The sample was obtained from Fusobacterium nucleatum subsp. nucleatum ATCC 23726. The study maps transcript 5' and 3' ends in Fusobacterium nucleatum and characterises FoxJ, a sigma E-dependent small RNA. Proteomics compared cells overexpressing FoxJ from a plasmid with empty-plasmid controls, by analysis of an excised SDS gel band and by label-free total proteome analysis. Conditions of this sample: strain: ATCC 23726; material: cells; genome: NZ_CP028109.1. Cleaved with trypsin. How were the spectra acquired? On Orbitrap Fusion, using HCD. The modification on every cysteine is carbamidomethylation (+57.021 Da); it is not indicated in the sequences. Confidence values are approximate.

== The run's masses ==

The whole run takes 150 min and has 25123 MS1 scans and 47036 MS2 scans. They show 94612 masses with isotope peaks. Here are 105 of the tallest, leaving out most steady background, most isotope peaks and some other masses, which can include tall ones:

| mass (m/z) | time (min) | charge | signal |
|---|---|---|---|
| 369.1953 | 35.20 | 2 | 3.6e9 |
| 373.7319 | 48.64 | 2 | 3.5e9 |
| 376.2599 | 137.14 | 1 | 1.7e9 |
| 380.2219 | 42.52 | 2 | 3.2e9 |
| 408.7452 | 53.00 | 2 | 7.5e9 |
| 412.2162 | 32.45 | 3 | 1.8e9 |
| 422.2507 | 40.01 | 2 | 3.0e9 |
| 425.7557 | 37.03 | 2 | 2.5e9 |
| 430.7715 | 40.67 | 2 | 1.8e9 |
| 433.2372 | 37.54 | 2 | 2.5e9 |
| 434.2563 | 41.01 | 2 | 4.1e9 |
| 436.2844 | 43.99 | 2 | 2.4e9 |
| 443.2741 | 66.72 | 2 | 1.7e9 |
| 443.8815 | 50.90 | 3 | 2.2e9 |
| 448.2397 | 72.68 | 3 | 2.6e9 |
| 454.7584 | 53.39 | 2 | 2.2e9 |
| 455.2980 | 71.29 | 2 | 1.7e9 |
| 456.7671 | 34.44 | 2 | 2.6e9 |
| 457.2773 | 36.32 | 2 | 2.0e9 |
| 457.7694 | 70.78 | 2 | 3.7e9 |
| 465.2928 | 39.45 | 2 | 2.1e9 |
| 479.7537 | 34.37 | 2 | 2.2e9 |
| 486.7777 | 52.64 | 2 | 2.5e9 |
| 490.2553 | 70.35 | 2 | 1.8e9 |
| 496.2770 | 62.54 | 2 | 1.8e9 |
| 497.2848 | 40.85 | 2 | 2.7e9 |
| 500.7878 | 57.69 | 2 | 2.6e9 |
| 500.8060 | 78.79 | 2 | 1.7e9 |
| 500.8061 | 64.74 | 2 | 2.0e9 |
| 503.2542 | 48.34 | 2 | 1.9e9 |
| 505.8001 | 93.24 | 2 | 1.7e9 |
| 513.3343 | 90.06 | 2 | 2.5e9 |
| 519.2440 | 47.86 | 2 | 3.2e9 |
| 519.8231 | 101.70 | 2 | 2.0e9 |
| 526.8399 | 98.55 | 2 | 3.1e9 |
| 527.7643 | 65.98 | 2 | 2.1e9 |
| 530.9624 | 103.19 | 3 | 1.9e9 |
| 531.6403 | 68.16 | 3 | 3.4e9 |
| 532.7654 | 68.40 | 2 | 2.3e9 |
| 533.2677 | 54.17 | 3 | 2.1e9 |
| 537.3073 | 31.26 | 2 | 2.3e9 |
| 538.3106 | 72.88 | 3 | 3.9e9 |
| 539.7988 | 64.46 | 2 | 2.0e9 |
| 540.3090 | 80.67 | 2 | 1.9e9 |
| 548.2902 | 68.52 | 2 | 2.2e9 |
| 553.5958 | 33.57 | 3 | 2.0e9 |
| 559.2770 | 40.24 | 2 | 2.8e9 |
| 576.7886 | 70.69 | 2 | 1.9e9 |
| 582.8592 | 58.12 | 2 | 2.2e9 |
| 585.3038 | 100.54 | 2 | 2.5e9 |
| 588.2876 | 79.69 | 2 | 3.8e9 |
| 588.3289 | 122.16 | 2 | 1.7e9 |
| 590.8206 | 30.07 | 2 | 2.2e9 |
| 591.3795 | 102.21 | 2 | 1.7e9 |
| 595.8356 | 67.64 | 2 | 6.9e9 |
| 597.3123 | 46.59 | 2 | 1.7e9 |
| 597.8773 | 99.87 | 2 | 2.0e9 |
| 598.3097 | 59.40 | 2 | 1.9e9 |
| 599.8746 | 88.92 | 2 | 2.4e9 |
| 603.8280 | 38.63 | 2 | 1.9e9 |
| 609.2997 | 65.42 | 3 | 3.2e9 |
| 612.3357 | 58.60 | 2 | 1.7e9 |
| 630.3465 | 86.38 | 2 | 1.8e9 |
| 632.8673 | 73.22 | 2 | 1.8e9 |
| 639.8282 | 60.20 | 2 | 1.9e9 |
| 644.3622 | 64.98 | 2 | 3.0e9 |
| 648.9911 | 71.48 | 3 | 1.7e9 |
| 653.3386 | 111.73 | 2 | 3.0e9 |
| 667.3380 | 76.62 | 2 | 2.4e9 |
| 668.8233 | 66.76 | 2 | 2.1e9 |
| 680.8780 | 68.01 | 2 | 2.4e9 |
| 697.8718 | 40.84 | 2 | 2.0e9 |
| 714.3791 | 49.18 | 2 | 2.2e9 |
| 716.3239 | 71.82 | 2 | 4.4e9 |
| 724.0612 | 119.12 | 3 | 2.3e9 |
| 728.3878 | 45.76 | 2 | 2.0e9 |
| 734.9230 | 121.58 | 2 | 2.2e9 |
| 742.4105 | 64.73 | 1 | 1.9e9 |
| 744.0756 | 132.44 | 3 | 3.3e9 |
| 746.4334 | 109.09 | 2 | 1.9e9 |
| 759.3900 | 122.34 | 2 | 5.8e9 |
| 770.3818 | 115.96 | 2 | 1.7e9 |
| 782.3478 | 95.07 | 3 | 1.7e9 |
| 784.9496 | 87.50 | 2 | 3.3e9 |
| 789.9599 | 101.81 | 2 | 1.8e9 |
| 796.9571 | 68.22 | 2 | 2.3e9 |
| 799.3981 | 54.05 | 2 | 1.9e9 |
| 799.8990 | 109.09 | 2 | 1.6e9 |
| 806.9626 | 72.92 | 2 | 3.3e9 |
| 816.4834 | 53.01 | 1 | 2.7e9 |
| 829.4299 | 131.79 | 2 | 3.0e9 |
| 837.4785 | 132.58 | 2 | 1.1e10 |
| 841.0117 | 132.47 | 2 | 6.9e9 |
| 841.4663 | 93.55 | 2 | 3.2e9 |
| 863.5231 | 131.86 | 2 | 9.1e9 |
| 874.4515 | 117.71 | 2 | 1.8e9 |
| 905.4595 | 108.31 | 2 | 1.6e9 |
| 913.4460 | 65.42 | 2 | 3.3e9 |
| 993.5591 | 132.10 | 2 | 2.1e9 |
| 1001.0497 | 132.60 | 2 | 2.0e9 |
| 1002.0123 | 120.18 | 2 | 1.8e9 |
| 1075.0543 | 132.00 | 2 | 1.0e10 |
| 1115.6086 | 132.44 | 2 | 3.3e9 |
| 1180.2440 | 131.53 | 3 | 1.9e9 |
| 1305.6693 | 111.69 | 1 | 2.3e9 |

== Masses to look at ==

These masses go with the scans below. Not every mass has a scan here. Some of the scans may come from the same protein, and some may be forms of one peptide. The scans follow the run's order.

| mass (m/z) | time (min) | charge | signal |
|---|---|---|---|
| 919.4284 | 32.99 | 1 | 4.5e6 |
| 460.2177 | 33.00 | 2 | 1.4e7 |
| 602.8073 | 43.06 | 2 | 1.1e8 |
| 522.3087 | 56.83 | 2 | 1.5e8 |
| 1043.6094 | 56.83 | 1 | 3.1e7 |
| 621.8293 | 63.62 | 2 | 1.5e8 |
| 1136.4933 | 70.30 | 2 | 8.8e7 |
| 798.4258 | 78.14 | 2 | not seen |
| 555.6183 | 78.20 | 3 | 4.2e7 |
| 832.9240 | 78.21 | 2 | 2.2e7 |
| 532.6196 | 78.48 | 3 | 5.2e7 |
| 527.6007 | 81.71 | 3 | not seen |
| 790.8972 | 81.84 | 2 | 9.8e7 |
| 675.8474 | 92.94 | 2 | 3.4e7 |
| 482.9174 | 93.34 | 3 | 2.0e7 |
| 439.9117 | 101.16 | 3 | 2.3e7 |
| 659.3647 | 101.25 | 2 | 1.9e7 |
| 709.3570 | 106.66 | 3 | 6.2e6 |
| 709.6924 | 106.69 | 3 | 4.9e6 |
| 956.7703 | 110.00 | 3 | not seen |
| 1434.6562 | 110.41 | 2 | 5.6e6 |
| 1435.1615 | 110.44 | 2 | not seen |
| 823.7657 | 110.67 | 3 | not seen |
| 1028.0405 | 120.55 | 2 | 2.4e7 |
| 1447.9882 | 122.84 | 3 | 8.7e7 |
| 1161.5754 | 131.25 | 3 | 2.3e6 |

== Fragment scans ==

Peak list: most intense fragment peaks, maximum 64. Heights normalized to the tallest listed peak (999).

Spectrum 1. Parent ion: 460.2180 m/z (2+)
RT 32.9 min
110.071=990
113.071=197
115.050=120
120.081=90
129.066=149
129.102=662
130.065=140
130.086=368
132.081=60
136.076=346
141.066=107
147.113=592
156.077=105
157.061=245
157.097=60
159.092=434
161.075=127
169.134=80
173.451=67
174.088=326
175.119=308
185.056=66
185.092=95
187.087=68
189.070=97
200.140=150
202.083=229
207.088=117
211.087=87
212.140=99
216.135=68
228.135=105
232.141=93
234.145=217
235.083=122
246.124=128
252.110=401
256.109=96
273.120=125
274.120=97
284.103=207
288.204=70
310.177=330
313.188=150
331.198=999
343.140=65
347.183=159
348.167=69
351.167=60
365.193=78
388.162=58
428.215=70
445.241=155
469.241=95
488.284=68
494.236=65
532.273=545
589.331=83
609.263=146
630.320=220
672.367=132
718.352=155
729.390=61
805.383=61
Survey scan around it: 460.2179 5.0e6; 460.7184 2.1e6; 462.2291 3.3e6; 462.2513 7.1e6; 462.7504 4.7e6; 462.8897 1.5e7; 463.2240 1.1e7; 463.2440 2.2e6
Suggested sequence: NSWSNPSK - 99%
Peak annotations: y1 147.113 | y2 234.145 | y3 331.198 | y4 445.241 | y5 532.273 | y6 718.352 | y7 805.383 | b2 202.083 | b3 388.162 | y1-H2O 129.102 | y1-NH3 130.086 | y2-H2O 216.135 | y3-H2O 313.188 | y4-NH3 428.215 | y6-NH3²⁺ 351.167 | b2-NH3 185.056 | a2 174.088 | immonium W 159.092

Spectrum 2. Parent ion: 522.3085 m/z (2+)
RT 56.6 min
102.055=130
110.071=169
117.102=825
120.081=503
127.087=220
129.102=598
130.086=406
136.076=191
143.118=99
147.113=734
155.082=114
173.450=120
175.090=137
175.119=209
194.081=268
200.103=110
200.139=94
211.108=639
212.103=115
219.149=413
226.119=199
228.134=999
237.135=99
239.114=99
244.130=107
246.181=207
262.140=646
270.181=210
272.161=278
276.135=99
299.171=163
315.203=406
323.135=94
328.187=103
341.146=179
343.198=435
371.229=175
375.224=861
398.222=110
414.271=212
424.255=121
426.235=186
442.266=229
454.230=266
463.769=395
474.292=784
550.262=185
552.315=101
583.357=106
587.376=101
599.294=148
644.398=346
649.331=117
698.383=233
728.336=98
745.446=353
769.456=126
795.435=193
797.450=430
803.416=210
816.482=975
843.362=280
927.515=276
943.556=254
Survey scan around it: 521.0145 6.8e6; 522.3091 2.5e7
Suggested sequence: VQATGIVLDK - 99%
Peak annotations: y1 147.113 | y2 262.140 | y3 375.224 | y4 474.292 | y5 587.376 | y6 644.398 | y7 745.446 | y8 816.482 | b2 228.134 | b3 299.171 | y1-H2O 129.102 | y1-NH3 130.086 | y2-H2O 244.130 | y9-NH3 927.515 | y9-H2O²⁺ 463.769 | b2-NH3 211.108 | b6-H2O 552.315 | a2 200.139 | internal QA 200.103 | internal GIV 270.181 | internal TGI 272.161 | internal VLD 328.187 | internal ATGI 343.198 | internal TGIV 371.229

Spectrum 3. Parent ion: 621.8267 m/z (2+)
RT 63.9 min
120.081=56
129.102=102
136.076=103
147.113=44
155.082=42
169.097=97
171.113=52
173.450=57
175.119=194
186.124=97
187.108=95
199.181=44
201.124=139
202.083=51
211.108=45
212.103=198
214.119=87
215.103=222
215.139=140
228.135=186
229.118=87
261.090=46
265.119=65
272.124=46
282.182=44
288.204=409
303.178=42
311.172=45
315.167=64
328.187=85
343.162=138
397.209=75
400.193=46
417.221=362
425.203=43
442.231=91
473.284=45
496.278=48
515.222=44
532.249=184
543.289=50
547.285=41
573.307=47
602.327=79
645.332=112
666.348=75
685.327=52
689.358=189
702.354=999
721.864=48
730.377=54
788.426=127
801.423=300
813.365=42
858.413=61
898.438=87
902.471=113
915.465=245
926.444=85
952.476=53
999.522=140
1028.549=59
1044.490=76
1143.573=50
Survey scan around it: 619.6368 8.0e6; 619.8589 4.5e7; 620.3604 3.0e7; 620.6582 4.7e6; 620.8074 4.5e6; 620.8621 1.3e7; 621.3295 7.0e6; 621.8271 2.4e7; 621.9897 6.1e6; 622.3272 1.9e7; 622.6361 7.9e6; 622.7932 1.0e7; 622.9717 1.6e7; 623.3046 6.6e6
Suggested sequence: VDLNVGIDNQR - 50%; or VDLNVGLDNQR - 50%
These differ only by I and L, which have the same mass.
Peak annotations, taking the likeliest candidate: y1 175.119 | y2 303.178 | y3 417.221 | y4 532.249 | y5 645.332 | y6 702.354 | y7 801.423 | y8 915.465 | y9 1028.549 | y10 1143.573 | b2 215.103 | b3 328.187 | b4 442.231 | y3-NH3 400.193 | y4-NH3 515.222 | y6-NH3 685.327 | y8-NH3 898.438 | b4-NH3 425.203 | a2 187.108 | internal GI 171.113 | internal NV-CO 186.124 | internal DL-CO 201.124 | internal NV 214.119 | internal LN 228.135 | internal DL 229.118 | internal DLN 343.162
Likely also present: EIPNVSENALR (2+), giving y2 288.204 | y4 473.284 | y5 602.327 | y6 689.358 | y7 788.426 | y8 902.471 | y9 999.522

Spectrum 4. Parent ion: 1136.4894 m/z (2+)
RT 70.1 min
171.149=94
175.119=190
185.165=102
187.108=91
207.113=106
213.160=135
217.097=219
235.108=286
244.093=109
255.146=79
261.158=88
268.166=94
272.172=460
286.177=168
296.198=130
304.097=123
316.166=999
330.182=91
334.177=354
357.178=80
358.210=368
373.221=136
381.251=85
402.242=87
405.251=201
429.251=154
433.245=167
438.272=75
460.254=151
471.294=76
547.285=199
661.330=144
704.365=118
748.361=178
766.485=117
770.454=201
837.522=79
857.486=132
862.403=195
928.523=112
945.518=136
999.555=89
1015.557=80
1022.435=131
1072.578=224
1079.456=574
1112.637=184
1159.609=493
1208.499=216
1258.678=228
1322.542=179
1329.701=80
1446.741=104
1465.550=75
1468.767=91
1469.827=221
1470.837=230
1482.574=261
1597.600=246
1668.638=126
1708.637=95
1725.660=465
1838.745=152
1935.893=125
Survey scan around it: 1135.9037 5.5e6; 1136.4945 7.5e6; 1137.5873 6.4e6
Suggested sequence: unknown
Seems to contain ions of: FSVVLGADCNEGCNSNSSTPR (2+), giving y1 175.119 | b2 235.108 | y2 272.172 | b3 334.177 | y3 373.221 | b4 433.245 | y4 460.254 | y5 547.285 | y6 661.330 | y7 748.361 | y8 862.403 | y9 1022.435 | y10 1079.456 | y11 1208.499 | y12 1322.542 | y13 1482.574 | y14 1597.600 | y15 1668.638 | y16 1725.660 | y17 1838.745

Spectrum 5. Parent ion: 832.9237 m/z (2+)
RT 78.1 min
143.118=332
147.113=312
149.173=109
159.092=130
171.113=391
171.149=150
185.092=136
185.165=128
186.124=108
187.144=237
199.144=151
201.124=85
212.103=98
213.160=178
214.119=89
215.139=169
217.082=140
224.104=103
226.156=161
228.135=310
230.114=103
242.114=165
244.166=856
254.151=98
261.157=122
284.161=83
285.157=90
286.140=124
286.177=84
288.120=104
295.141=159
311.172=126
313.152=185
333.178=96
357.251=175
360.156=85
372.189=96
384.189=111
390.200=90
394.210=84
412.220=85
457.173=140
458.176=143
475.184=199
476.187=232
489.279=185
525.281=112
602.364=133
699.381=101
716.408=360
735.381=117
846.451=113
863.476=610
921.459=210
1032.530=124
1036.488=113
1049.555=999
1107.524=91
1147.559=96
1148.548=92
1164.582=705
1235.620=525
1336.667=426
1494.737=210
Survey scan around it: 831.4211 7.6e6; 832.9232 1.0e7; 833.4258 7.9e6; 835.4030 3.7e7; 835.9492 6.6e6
Suggested sequence: VAGTTADWFNIRGEK - 99%
Peak annotations: y1 147.113 | y3 333.178 | y4 489.279 | y5 602.364 | y6 716.408 | y7 863.476 | y8 1049.555 | y8²⁺ 525.281 | y9 1164.582 | y10 1235.620 | y11 1336.667 | y13 1494.737 | b2 171.113 | b3 228.135 | y6-NH3 699.381 | y7-NH3 846.451 | y8-NH3 1032.530 | y9-NH3 1147.559 | b4-H2O 311.172 | b5-H2O 412.220 | a2 143.118 | internal AGT-H2O 212.103 | internal AGT 230.114 | internal TAD 288.120 | immonium W 159.092

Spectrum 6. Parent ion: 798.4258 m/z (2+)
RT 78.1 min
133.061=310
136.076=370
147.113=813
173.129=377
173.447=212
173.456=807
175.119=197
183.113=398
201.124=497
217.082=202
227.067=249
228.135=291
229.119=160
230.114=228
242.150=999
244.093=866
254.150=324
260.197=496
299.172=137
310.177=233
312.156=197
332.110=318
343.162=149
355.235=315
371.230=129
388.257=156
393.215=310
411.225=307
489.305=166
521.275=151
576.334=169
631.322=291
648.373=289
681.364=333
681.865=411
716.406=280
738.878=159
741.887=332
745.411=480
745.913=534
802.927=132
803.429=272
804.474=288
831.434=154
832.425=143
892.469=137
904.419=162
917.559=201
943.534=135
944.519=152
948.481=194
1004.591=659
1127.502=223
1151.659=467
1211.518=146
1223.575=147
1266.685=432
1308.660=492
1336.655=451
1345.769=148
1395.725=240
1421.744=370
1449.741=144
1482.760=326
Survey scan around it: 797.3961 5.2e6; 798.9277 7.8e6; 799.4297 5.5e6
Suggested sequence: LSEDFSIRPYGALK - 99%
Peak annotations: y1 147.113 | y2 260.197 | y4 388.257 | y6 648.373 | y7 804.474 | y8 917.559 | y9 1004.591 | y10 1151.659 | y10²⁺ 576.334 | y11 1266.685 | y12 1395.725 | y13 1482.760 | y13²⁺ 741.887 | b2 201.124 | b8 948.481 | b12 1336.655 | b13 1449.741 | y4-NH3 371.230 | b2-H2O 183.113 | b3-H2O 312.156 | a2 173.129 | a12 1308.660 | a13 1421.744 | internal GAL 242.150 | internal SED 332.110 | immonium Y 136.076

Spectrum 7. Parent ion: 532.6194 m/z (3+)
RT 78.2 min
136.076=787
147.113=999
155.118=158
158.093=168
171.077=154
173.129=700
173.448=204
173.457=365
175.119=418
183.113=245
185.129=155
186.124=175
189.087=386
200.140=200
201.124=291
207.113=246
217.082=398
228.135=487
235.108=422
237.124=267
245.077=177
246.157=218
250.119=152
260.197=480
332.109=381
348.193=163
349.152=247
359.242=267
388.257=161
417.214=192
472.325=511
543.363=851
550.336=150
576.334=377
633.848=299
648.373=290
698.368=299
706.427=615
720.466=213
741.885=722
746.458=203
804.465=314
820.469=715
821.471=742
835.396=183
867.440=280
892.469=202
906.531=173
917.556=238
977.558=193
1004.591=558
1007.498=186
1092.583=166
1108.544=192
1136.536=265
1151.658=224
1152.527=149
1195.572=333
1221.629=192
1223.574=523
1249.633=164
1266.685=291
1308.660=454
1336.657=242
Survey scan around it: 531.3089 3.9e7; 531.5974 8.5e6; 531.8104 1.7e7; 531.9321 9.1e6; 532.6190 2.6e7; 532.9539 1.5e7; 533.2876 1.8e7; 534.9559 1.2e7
Same neutral mass as scan 6, at another charge and at about the same time. The peaks in common include scan 6's y4, y6, y8, y9, y10, y10²⁺, y11 and y13²⁺.
Suggested sequence: LSEDFSIRPYGALK - 99%
Peak annotations: y1 147.113 | y2 260.197 | y4 388.257 | y6 648.373 | y8 917.556 | y9 1004.591 | y10 1151.658 | y10²⁺ 576.334 | y11 1266.685 | y11²⁺ 633.848 | y12²⁺ 698.368 | y13²⁺ 741.885 | b2 201.124 | b12 1336.657 | b2-H2O 183.113 | a2 173.129 | a12 1308.660 | internal SED 332.109 | internal FSI 348.193 | immonium Y 136.076

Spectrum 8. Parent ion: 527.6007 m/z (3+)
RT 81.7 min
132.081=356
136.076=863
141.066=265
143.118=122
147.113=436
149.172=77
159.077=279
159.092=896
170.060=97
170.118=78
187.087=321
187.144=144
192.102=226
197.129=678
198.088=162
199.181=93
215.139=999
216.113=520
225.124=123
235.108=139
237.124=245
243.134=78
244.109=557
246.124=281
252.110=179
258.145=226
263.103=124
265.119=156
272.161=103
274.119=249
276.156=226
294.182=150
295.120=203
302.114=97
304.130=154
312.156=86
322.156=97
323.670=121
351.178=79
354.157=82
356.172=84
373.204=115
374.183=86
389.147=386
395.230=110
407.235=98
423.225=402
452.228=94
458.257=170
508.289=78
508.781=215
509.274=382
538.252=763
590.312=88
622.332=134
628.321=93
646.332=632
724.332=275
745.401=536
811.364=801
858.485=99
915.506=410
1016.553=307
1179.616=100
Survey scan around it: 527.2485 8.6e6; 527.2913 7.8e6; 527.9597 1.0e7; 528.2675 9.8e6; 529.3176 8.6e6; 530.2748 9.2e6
Suggested sequence: GTGWYTGIVHNTFK - 99%
Peak annotations: y1 147.113 | y2 294.182 | y3 395.230 | y4 509.274 | y5 646.332 | y5²⁺ 323.670 | y6 745.401 | y6²⁺ 373.204 | y7 858.485 | y8 915.506 | y8²⁺ 458.257 | y9 1016.553 | y9²⁺ 508.781 | y10 1179.616 | y10²⁺ 590.312 | b2 159.077 | y5-H2O 628.321 | b2-H2O 141.066 | b3-H2O 198.088 | internal TGI 272.161 | internal VHN 351.178 | internal VHNT 452.228 | immonium Y 136.076 | immonium W 159.092

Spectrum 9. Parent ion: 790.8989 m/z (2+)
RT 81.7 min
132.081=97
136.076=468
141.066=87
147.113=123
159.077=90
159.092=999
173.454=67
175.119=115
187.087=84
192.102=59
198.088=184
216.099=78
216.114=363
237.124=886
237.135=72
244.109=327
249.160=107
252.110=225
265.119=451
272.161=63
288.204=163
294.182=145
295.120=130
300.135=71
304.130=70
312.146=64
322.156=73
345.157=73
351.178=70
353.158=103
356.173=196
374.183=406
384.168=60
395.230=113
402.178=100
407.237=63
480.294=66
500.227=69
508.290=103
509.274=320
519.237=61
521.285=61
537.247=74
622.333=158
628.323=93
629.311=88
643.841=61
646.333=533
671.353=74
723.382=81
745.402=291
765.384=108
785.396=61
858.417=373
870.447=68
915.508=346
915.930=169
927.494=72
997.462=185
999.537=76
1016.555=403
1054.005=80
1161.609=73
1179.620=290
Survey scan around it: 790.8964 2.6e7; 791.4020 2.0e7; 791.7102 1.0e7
The same neutral mass as scan 8, in a different charge state and at about the same time. Shared peaks include that scan's y2, y3, y4, y5, y6, y8, y9 and y10.
Suggested sequence: GTGWYTGIVHNTFK - 99%
Peak annotations: y1 147.113 | y2 294.182 | y3 395.230 | y4 509.274 | y5 646.333 | y6 745.402 | y8 915.508 | y9 1016.555 | y10 1179.620 | b2 159.077 | b3 216.099 | b4 402.178 | y5-H2O 628.323 | y5-NH3 629.311 | y9-NH3 999.537 | y10-H2O 1161.609 | b2-H2O 141.066 | b3-H2O 198.088 | b4-H2O 384.168 | a4 374.183 | internal GW-CO 216.114 | internal YT-CO 237.124 | internal VH 237.135 | internal GW 244.109 | internal HN 252.110 | internal YT 265.119 | internal TGI 272.161 | internal TGW 345.157 | internal VHN 351.178 | internal HNT 353.158 | internal HNTF 500.227 | immonium Y 136.076 | immonium W 159.092

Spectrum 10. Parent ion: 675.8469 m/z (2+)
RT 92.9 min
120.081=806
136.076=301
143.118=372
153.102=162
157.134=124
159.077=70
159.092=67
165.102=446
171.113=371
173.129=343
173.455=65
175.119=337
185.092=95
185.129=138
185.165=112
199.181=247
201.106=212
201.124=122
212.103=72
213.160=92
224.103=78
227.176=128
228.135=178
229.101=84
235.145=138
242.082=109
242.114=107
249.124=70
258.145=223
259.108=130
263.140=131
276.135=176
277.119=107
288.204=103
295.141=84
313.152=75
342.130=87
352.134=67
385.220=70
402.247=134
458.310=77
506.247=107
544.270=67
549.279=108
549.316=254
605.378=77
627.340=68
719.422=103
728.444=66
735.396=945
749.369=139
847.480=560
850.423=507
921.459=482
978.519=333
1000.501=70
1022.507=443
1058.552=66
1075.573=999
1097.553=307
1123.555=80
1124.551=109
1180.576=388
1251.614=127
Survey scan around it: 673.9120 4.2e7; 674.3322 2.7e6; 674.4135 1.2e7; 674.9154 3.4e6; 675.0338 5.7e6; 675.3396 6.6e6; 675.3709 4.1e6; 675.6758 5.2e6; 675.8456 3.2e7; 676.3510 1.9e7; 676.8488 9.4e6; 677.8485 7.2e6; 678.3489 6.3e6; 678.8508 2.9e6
Compared with scan 5, the neutral mass is about 314.15 Da lighter. Recurring here: scan 5's b2 and b3. Moved by the same mass: scan 5's y5 to 288.204 (y2 here), y6 to 402.247 (y3 here), y7 to 549.316 (y4 here), y8 to 735.396 (y5 here), y9 to 850.423 (y6 here).
Suggested sequence: VAGTTADWFNIR - 99%
Peak annotations: y1 175.119 | y2 288.204 | y3 402.247 | y4 549.316 | y5 735.396 | y6 850.423 | y7 921.459 | y8 1022.507 | y9 1123.555 | y10 1180.576 | y11 1251.614 | b2 171.113 | b3 228.135 | y3-NH3 385.220 | b2-H2O 153.102 | a2 143.118 | internal GT 159.077 | immonium F 120.081 | immonium W 159.092 | y9 isotope 1124.551
Likely also present: SIGMYVYLPGNTTHAIMR (3+), giving b2 201.124 | b3 258.145 | y5 627.340 | y9 1000.501 | y10 1097.553

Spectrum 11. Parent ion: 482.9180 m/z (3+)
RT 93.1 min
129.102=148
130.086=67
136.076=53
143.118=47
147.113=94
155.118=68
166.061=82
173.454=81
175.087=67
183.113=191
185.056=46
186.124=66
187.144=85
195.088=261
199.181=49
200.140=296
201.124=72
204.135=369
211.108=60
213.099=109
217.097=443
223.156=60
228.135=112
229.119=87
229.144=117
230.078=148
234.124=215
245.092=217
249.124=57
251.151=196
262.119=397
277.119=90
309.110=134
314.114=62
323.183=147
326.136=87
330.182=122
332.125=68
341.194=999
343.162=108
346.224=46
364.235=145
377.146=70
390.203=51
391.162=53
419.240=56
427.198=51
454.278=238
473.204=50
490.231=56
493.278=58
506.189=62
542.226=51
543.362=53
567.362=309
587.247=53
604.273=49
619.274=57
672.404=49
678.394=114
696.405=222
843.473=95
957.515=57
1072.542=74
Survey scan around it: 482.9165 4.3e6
Suggested sequence: FNLDNFELIHGK - 99%
Peak annotations: y1 147.113 | y2 204.135 | y3 341.194 | y4 454.278 | y5 567.362 | y6 696.405 | y7 843.473 | y8 957.515 | y9 1072.542 | b2 262.119 | b4 490.231 | b5 604.273 | y1-H2O 129.102 | y1-NH3 130.086 | y2-H2O 186.124 | y3-H2O 323.183 | y6-H2O 678.394 | b2-NH3 245.092 | b4-NH3 473.204 | b5-NH3 587.247 | a2 234.124 | internal HG 195.088 | internal NL-CO 200.140 | internal LD-CO 201.124 | internal IH-CO 223.156 | internal NL 228.135 | internal LD 229.119 | internal DN 230.078 | internal FE-CO 249.124 | internal IH 251.151 | internal FE 277.119 | internal NLD 343.162 | internal LIH 364.235 | internal DNF 377.146 | internal FEL 390.203 | internal NFE 391.162 | internal ELIH 493.278 | internal DNFE 506.189

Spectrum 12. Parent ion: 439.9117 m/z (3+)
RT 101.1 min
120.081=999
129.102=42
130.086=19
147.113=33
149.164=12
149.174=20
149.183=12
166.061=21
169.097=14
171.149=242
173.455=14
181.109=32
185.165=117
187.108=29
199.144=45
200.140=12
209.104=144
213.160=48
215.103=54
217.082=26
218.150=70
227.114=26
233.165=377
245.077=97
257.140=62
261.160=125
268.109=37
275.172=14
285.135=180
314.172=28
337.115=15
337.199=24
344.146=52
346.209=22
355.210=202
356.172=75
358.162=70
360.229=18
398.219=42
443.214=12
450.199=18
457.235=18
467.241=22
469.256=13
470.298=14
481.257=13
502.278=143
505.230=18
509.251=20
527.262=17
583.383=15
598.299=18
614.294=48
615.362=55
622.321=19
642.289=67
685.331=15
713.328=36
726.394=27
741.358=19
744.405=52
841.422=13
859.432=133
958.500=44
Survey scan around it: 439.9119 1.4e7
Suggested sequence: FLVVDEIFHAK - 99%
Peak annotations: y1 147.113 | y2 218.150 | y3 355.210 | y4 502.278 | y5 615.362 | y6 744.405 | y7 859.432 | y8 958.500 | b2 261.160 | b3 360.229 | y1-H2O 129.102 | y1-NH3 130.086 | y2-H2O 200.140 | y3-H2O 337.199 | y6-H2O 726.394 | y7-H2O 841.422 | a2 233.165 | internal VV-CO 171.149 | internal HA-CO 181.109 | internal LV-CO 185.165 | internal VD-CO 187.108 | internal VV 199.144 | internal HA 209.104 | internal LV 213.160 | internal VD 215.103 | internal DE-CO 217.082 | internal DE 245.077 | internal FH-CO 257.140 | internal FH 285.135 | internal VVD 314.172 | internal VDE 344.146 | internal FHA 356.172 | internal DEI 358.162 | internal IFH 398.219 | internal VVDE 443.214 | internal IFHA 469.256 | internal DEIF 505.230 | internal EIFH 527.262 | immonium F 120.081

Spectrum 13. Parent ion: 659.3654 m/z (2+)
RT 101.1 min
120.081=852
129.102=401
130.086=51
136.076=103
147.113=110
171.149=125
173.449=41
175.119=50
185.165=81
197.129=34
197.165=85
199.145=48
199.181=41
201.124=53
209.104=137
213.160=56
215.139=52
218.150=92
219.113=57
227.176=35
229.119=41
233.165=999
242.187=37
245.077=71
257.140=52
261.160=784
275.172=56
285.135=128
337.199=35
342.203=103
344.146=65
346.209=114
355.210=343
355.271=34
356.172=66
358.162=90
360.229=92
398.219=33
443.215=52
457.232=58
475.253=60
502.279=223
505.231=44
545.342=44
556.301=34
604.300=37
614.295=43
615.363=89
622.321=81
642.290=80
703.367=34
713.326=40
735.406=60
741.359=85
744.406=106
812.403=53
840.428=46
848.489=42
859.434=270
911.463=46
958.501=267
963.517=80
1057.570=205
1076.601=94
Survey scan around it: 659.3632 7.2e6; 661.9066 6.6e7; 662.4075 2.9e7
The same neutral mass as scan 12, in a different charge state and at about the same time. The peaks in common include scan 12's y1, y2, y3, y4, y5, y6, y7 and y8.
Suggested sequence: FLVVDEIFHAK - 99%
Peak annotations: y1 147.113 | y2 218.150 | y3 355.210 | y4 502.279 | y5 615.363 | y6 744.406 | y7 859.434 | y8 958.501 | y9 1057.570 | b2 261.160 | b3 360.229 | b6 703.367 | b8 963.517 | y1-H2O 129.102 | y1-NH3 130.086 | y2-NH3 201.124 | y3-H2O 337.199 | a2 233.165 | internal VV-CO 171.149 | internal LV-CO 185.165 | internal VV 199.145 | internal HA 209.104 | internal LV 213.160 | internal DE 245.077 | internal FH-CO 257.140 | internal FH 285.135 | internal VDE 344.146 | internal FHA 356.172 | internal DEI 358.162 | internal IFH 398.219 | internal VVDE 443.215 | internal VDEI 457.232 | internal DEIF 505.231 | immonium F 120.081

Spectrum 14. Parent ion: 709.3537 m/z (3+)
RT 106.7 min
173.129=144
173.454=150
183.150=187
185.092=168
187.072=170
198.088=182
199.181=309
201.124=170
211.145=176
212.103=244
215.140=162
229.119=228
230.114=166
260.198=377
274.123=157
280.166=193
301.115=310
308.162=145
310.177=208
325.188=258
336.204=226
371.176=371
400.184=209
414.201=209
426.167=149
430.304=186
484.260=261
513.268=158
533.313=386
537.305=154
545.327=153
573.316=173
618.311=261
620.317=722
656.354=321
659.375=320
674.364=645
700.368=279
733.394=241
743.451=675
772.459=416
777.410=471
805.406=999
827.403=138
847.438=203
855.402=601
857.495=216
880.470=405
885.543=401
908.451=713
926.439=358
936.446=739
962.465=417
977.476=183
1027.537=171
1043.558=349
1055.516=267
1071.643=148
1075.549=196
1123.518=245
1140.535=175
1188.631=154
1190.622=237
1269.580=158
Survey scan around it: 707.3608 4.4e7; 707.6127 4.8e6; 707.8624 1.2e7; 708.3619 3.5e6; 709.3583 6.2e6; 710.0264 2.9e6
Suggested sequence: RVGPYTMMFGENPICIIK - 90%
Peak annotations: y2 260.198 | y4 533.313 | y6 743.451 | y7 857.495 | y9 1043.558 | y10 1190.622 | b5 573.316 | b6 674.364 | b7 805.406 | b8 936.446 | b10 1140.535 | b11 1269.580 | b6-H2O 656.354 | b10-NH3 1123.518 | a7 777.410 | a8 908.451 | internal GEN 301.115 | internal NPI 325.188 | internal PIC 371.176 | internal PICI 484.260
Likely also present: QTLIDFYNLYK (2+), giving b2 230.114 | y2 310.177 | y4 537.305 | y5 700.368 | y6 847.438 | y7 962.465 | y8 1075.549 | y9 1188.631

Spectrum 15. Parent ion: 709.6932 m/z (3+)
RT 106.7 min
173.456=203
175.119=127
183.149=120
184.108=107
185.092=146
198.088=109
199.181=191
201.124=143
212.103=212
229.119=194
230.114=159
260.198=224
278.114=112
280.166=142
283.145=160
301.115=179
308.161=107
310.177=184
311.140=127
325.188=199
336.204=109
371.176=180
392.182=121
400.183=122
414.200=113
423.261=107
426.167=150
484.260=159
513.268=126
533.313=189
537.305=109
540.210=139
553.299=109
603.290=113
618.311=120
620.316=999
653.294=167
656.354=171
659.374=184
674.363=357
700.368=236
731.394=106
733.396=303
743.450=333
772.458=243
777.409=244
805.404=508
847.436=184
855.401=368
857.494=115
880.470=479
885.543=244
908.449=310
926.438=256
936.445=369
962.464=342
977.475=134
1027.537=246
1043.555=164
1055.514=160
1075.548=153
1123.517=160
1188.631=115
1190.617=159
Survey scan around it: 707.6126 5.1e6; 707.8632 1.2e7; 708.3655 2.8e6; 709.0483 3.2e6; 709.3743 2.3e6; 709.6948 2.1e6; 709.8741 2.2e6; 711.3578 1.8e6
Suggested sequence: RVGPYTMMFGENPICIIK via the M+1 peak - 90%
Peak annotations: y2 260.198 | y4 533.313 | y6 743.450 | y7 857.494 | y9 1043.555 | y10 1190.617 | b6 674.363 | b7 805.404 | b8 936.445 | b6-H2O 656.354 | b10-NH3 1123.517 | a7 777.409 | a8 908.449 | internal GEN 301.115 | internal NPI 325.188 | internal PIC 371.176 | internal PICI 484.260

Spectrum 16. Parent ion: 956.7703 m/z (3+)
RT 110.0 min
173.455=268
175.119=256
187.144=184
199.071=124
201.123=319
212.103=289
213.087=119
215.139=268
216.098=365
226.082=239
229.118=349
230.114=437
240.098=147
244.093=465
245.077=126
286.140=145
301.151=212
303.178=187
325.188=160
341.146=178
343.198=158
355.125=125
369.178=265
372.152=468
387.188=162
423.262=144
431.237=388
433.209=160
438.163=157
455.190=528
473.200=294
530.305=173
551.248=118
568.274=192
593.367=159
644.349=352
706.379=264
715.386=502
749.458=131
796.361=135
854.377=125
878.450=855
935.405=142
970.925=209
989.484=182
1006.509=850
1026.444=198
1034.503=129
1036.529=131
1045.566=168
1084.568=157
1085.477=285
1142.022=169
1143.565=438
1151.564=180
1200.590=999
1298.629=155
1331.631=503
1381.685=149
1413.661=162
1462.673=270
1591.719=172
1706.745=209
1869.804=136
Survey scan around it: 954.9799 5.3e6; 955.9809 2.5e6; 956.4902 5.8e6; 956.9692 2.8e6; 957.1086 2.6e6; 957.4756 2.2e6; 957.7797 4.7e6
Suggested sequence: NEQTLLTQAYDEMMGHQYANVQQR - 99%
Peak annotations: y1 175.119 | y2 303.178 | y3 431.237 | y4 530.305 | y5 644.349 | y6 715.386 | y7 878.450 | y8 1006.509 | y9 1143.565 | y10 1200.590 | y11 1331.631 | y12 1462.673 | y13 1591.719 | y13²⁺ 796.361 | y14 1706.745 | y15 1869.804 | y15²⁺ 935.405 | y16²⁺ 970.925 | y18²⁺ 1085.477 | y19²⁺ 1142.022 | b2 244.093 | b3 372.152 | b4 473.200 | y8-NH3 989.484 | y17-NH3²⁺ 1026.444 | b2-H2O 226.082 | b3-NH3 355.125 | b4-H2O 455.190 | b5-H2O 568.274 | a2 216.098 | internal TL-CO 187.144 | internal QT-H2O 212.103 | internal TL 215.139 | internal QT 230.114 | internal DE 245.077 | internal TQA 301.151 | internal QTL-H2O 325.188 | internal QTL 343.198

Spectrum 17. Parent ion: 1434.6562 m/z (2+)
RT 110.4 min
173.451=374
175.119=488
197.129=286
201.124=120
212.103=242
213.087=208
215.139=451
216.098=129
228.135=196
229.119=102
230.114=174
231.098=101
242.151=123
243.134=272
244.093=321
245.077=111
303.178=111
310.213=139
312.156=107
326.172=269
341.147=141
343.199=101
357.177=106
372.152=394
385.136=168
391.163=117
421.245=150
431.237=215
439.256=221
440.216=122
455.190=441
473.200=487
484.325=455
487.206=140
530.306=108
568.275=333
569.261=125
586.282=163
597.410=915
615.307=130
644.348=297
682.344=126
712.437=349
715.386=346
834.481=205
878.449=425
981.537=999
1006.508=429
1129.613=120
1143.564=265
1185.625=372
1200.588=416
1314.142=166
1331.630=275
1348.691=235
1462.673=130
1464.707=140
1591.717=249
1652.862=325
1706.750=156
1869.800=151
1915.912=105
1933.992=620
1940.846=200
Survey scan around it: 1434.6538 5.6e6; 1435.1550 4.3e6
Same neutral mass as scan 16, in a different charge state and at about the same time. The peaks in common include that scan's y8, y9, y10, y11, y12, y13, y14 and y15.
Suggested sequence: NEQTLLTQAYDEMMGHQYANVQQR - 99%
Peak annotations: y1 175.119 | y2 303.178 | y3 431.237 | y4 530.306 | y5 644.348 | y6 715.386 | y7 878.449 | y8 1006.508 | y9 1143.564 | y10 1200.588 | y11 1331.630 | y12 1462.673 | y13 1591.717 | y14 1706.750 | y15 1869.800 | y16 1940.846 | b2 244.093 | b3 372.152 | b4 473.200 | b5 586.282 | b4-H2O 455.190 | b5-H2O 568.275 | b5-NH3 569.261 | b6-NH3 682.344 | a2 216.098 | internal TL-H2O 197.129 | internal QT-H2O 212.103 | internal TL 215.139 | internal VQ 228.135 | internal QT 230.114 | internal DE 245.077 | internal QTL 343.199

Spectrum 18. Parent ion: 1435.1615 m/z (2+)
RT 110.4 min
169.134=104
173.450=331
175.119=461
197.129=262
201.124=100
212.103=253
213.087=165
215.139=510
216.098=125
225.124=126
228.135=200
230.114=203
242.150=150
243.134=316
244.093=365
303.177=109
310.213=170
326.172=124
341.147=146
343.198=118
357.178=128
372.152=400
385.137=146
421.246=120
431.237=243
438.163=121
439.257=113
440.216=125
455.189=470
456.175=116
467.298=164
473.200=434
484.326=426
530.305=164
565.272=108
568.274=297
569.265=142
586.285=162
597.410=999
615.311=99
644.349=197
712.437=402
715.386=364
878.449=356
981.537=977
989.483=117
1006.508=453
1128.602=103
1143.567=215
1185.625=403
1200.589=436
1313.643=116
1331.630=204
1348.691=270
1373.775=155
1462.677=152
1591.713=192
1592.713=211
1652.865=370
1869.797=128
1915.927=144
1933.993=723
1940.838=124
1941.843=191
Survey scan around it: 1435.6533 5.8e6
Suggested sequence: NEQTLLTQAYDEMMGHQYANVQQR via the M+1 peak - 98%
Peak annotations: y1 175.119 | y2 303.177 | y3 431.237 | y4 530.305 | y5 644.349 | y6 715.386 | y7 878.449 | y8 1006.508 | y9 1143.567 | y10 1200.589 | y11 1331.630 | y12 1462.677 | y13 1591.713 | y15 1869.797 | y16 1940.838 | b2 244.093 | b3 372.152 | b4 473.200 | b5 586.285 | y8-NH3 989.483 | b4-H2O 455.189 | b4-NH3 456.175 | b5-H2O 568.274 | a2 216.098 | internal QTL 343.198 | y13 isotope 1592.713 | y16 isotope 1941.843

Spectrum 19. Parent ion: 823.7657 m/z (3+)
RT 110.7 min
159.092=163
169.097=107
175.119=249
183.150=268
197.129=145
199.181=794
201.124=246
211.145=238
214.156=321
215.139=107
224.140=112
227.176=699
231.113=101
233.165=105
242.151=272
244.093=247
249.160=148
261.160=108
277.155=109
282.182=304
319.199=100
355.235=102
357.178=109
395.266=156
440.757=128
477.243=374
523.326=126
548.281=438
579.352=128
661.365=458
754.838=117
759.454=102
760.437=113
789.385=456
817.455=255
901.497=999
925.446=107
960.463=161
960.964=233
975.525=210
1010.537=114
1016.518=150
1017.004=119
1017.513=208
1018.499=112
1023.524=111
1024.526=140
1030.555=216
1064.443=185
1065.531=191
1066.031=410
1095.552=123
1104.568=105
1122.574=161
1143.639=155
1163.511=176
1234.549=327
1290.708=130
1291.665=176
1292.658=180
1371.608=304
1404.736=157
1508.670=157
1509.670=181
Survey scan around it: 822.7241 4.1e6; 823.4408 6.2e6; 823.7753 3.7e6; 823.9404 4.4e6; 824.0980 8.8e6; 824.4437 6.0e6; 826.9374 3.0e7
Suggested sequence: not identified

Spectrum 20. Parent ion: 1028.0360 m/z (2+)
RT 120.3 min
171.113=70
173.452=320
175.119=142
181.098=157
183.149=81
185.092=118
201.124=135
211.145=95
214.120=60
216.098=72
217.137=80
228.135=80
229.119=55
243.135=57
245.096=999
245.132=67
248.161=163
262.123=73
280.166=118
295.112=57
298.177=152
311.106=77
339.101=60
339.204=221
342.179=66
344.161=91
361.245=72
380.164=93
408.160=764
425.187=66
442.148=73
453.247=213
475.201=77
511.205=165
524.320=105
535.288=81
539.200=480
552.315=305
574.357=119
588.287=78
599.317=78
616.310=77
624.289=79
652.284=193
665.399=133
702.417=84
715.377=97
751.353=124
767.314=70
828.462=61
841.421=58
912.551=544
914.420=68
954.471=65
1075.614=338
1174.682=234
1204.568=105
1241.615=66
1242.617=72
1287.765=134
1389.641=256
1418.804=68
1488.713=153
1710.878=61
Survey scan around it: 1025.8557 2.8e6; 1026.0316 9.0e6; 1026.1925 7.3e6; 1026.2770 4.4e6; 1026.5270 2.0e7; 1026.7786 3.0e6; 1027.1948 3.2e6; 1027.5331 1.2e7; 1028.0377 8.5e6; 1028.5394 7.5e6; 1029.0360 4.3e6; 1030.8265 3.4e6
Suggested sequence: LGVPSIVGQSFENLYFER - 90%
Peak annotations: y1 175.119 | y6 841.421 | y9 1204.568 | y11 1389.641 | y12 1488.713 | b2 171.113
Likely also present: DIPM(ox)YMIVYPLQNVITK (2+), giving b2 229.119 | y2 248.161 | y3 361.245 | y5 574.357 | y6 702.417 | b6 767.314 | y8 912.551 | y9 1075.614 | y10 1174.682 | y11 1287.765 | y12 1418.804

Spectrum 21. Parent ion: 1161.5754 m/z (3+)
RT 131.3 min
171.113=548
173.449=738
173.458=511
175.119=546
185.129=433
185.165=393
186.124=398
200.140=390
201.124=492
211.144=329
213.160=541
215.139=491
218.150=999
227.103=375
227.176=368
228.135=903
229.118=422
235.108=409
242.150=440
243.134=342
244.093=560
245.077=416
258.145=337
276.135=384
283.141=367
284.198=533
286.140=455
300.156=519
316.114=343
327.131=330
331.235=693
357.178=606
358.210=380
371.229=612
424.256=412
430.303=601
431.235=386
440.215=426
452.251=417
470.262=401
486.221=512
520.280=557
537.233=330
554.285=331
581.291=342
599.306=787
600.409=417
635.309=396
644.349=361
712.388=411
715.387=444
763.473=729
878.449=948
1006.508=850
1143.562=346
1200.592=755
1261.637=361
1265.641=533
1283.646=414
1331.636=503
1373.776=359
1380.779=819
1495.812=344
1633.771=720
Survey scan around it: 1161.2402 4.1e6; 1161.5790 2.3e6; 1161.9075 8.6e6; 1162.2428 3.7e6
Suggested sequence: LNSIGKNEQTLLTQAYDEMMGHQYANVQQR via the M+2 peak - 70%; or LNSIGKN(deam)EQTLLTQAYDEMMGHQYANVQQR via the M+1 peak - 5%; or LN(deam)SIGKNEQTLLTQAYDEMMGHQYANVQQR via the M+1 peak - 5%
Deamidation and a 13C precursor both add about 1 Da.
Peak annotations, taking the likeliest candidate: y1 175.119 | y3 431.235 | y5 644.349 | y6 715.387 | y7 878.449 | y8 1006.508 | y9 1143.562 | y10 1200.592 | y11 1331.636 | b2 228.135 | a2 200.140 | internal SIG 258.145

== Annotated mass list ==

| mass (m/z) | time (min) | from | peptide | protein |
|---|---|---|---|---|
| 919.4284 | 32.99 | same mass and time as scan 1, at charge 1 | NSWSNPSK | Outer membrane autotransporter barrel domain protein (D5RBA4) |
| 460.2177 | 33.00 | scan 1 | NSWSNPSK | Outer membrane autotransporter barrel domain protein (D5RBA4) |
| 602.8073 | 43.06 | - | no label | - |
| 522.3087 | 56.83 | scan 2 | VQATGIVLDK | Outer membrane autotransporter barrel domain protein (D5RBA4) |
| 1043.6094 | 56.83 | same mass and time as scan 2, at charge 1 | VQATGIVLDK | Outer membrane autotransporter barrel domain protein (D5RBA4) |
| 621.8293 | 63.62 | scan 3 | VDLNVGIDNQR (I or L uncertain) | Outer membrane autotransporter barrel domain protein (D5RBA4) |
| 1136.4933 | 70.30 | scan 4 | no label | - |
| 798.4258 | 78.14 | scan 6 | LSEDFSIRPYGALK | Outer membrane autotransporter barrel domain protein (D5RBA4) |
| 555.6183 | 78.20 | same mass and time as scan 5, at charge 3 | VAGTTADWFNIRGEK | Outer membrane autotransporter barrel domain protein (D5RBA4) |
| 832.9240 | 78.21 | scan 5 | VAGTTADWFNIRGEK | Outer membrane autotransporter barrel domain protein (D5RBA4) |
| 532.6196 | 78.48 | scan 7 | LSEDFSIRPYGALK | Outer membrane autotransporter barrel domain protein (D5RBA4) |
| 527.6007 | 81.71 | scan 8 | GTGWYTGIVHNTFK | Outer membrane autotransporter barrel domain protein (D5RBA4) |
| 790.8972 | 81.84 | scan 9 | GTGWYTGIVHNTFK | Outer membrane autotransporter barrel domain protein (D5RBA4) |
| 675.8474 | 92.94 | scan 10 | VAGTTADWFNIR | Outer membrane autotransporter barrel domain protein (D5RBA4) |
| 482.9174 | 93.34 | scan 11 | FNLDNFELIHGK | cbiT |
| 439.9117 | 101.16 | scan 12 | FLVVDEIFHAK | Outer membrane autotransporter barrel domain protein (D5RBA4) |
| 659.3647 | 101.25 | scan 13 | FLVVDEIFHAK | Outer membrane autotransporter barrel domain protein (D5RBA4) |
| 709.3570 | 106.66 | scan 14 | RVGPYTMMFGENPICIIK | cbiT |
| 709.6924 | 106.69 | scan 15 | RVGPYTMMFGENPICIIK via the M+1 peak | cbiT |
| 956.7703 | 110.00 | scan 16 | NEQTLLTQAYDEMMGHQYANVQQR | Outer membrane autotransporter barrel domain protein (D5RBA4) |
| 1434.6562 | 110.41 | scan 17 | NEQTLLTQAYDEMMGHQYANVQQR | Outer membrane autotransporter barrel domain protein (D5RBA4) |
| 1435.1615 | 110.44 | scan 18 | NEQTLLTQAYDEMMGHQYANVQQR via the M+1 peak | Outer membrane autotransporter barrel domain protein (D5RBA4) |
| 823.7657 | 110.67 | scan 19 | no label | - |
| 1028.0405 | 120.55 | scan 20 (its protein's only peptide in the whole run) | LGVPSIVGQSFENLYFER | histidine kinase (D5RF40) (rests on one peptide) |
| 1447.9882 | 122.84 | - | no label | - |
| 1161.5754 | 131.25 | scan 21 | LNSIGKNEQTLLTQAYDEMMGHQYANVQQR via the M+2 peak (uncertain) | Outer membrane autotransporter barrel domain protein (D5RBA4) |

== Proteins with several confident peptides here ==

- Scans 1, 2, 3, 5, 6, 7, 8, 9, 10, 12, 13, 16, 17, 18 and 21: 10 peptides of Outer membrane autotransporter barrel domain protein (HMPREF0397_0489, D5RBA4). These scans cover residues 3453-3492, 3499-3506, 3551-3564, 3613-3623, 3643-3656, 3727-3741 and 3750-3760 of its 3786 residues.
- Scans 11, 14 and 15: 2 peptides of Precorrin-6Y C5,15-methyltransferase (Decarboxylating), CbiT subunit (cbiT, D5RA06). These scans cover residues 79-90 and 166-183 of its 189 residues.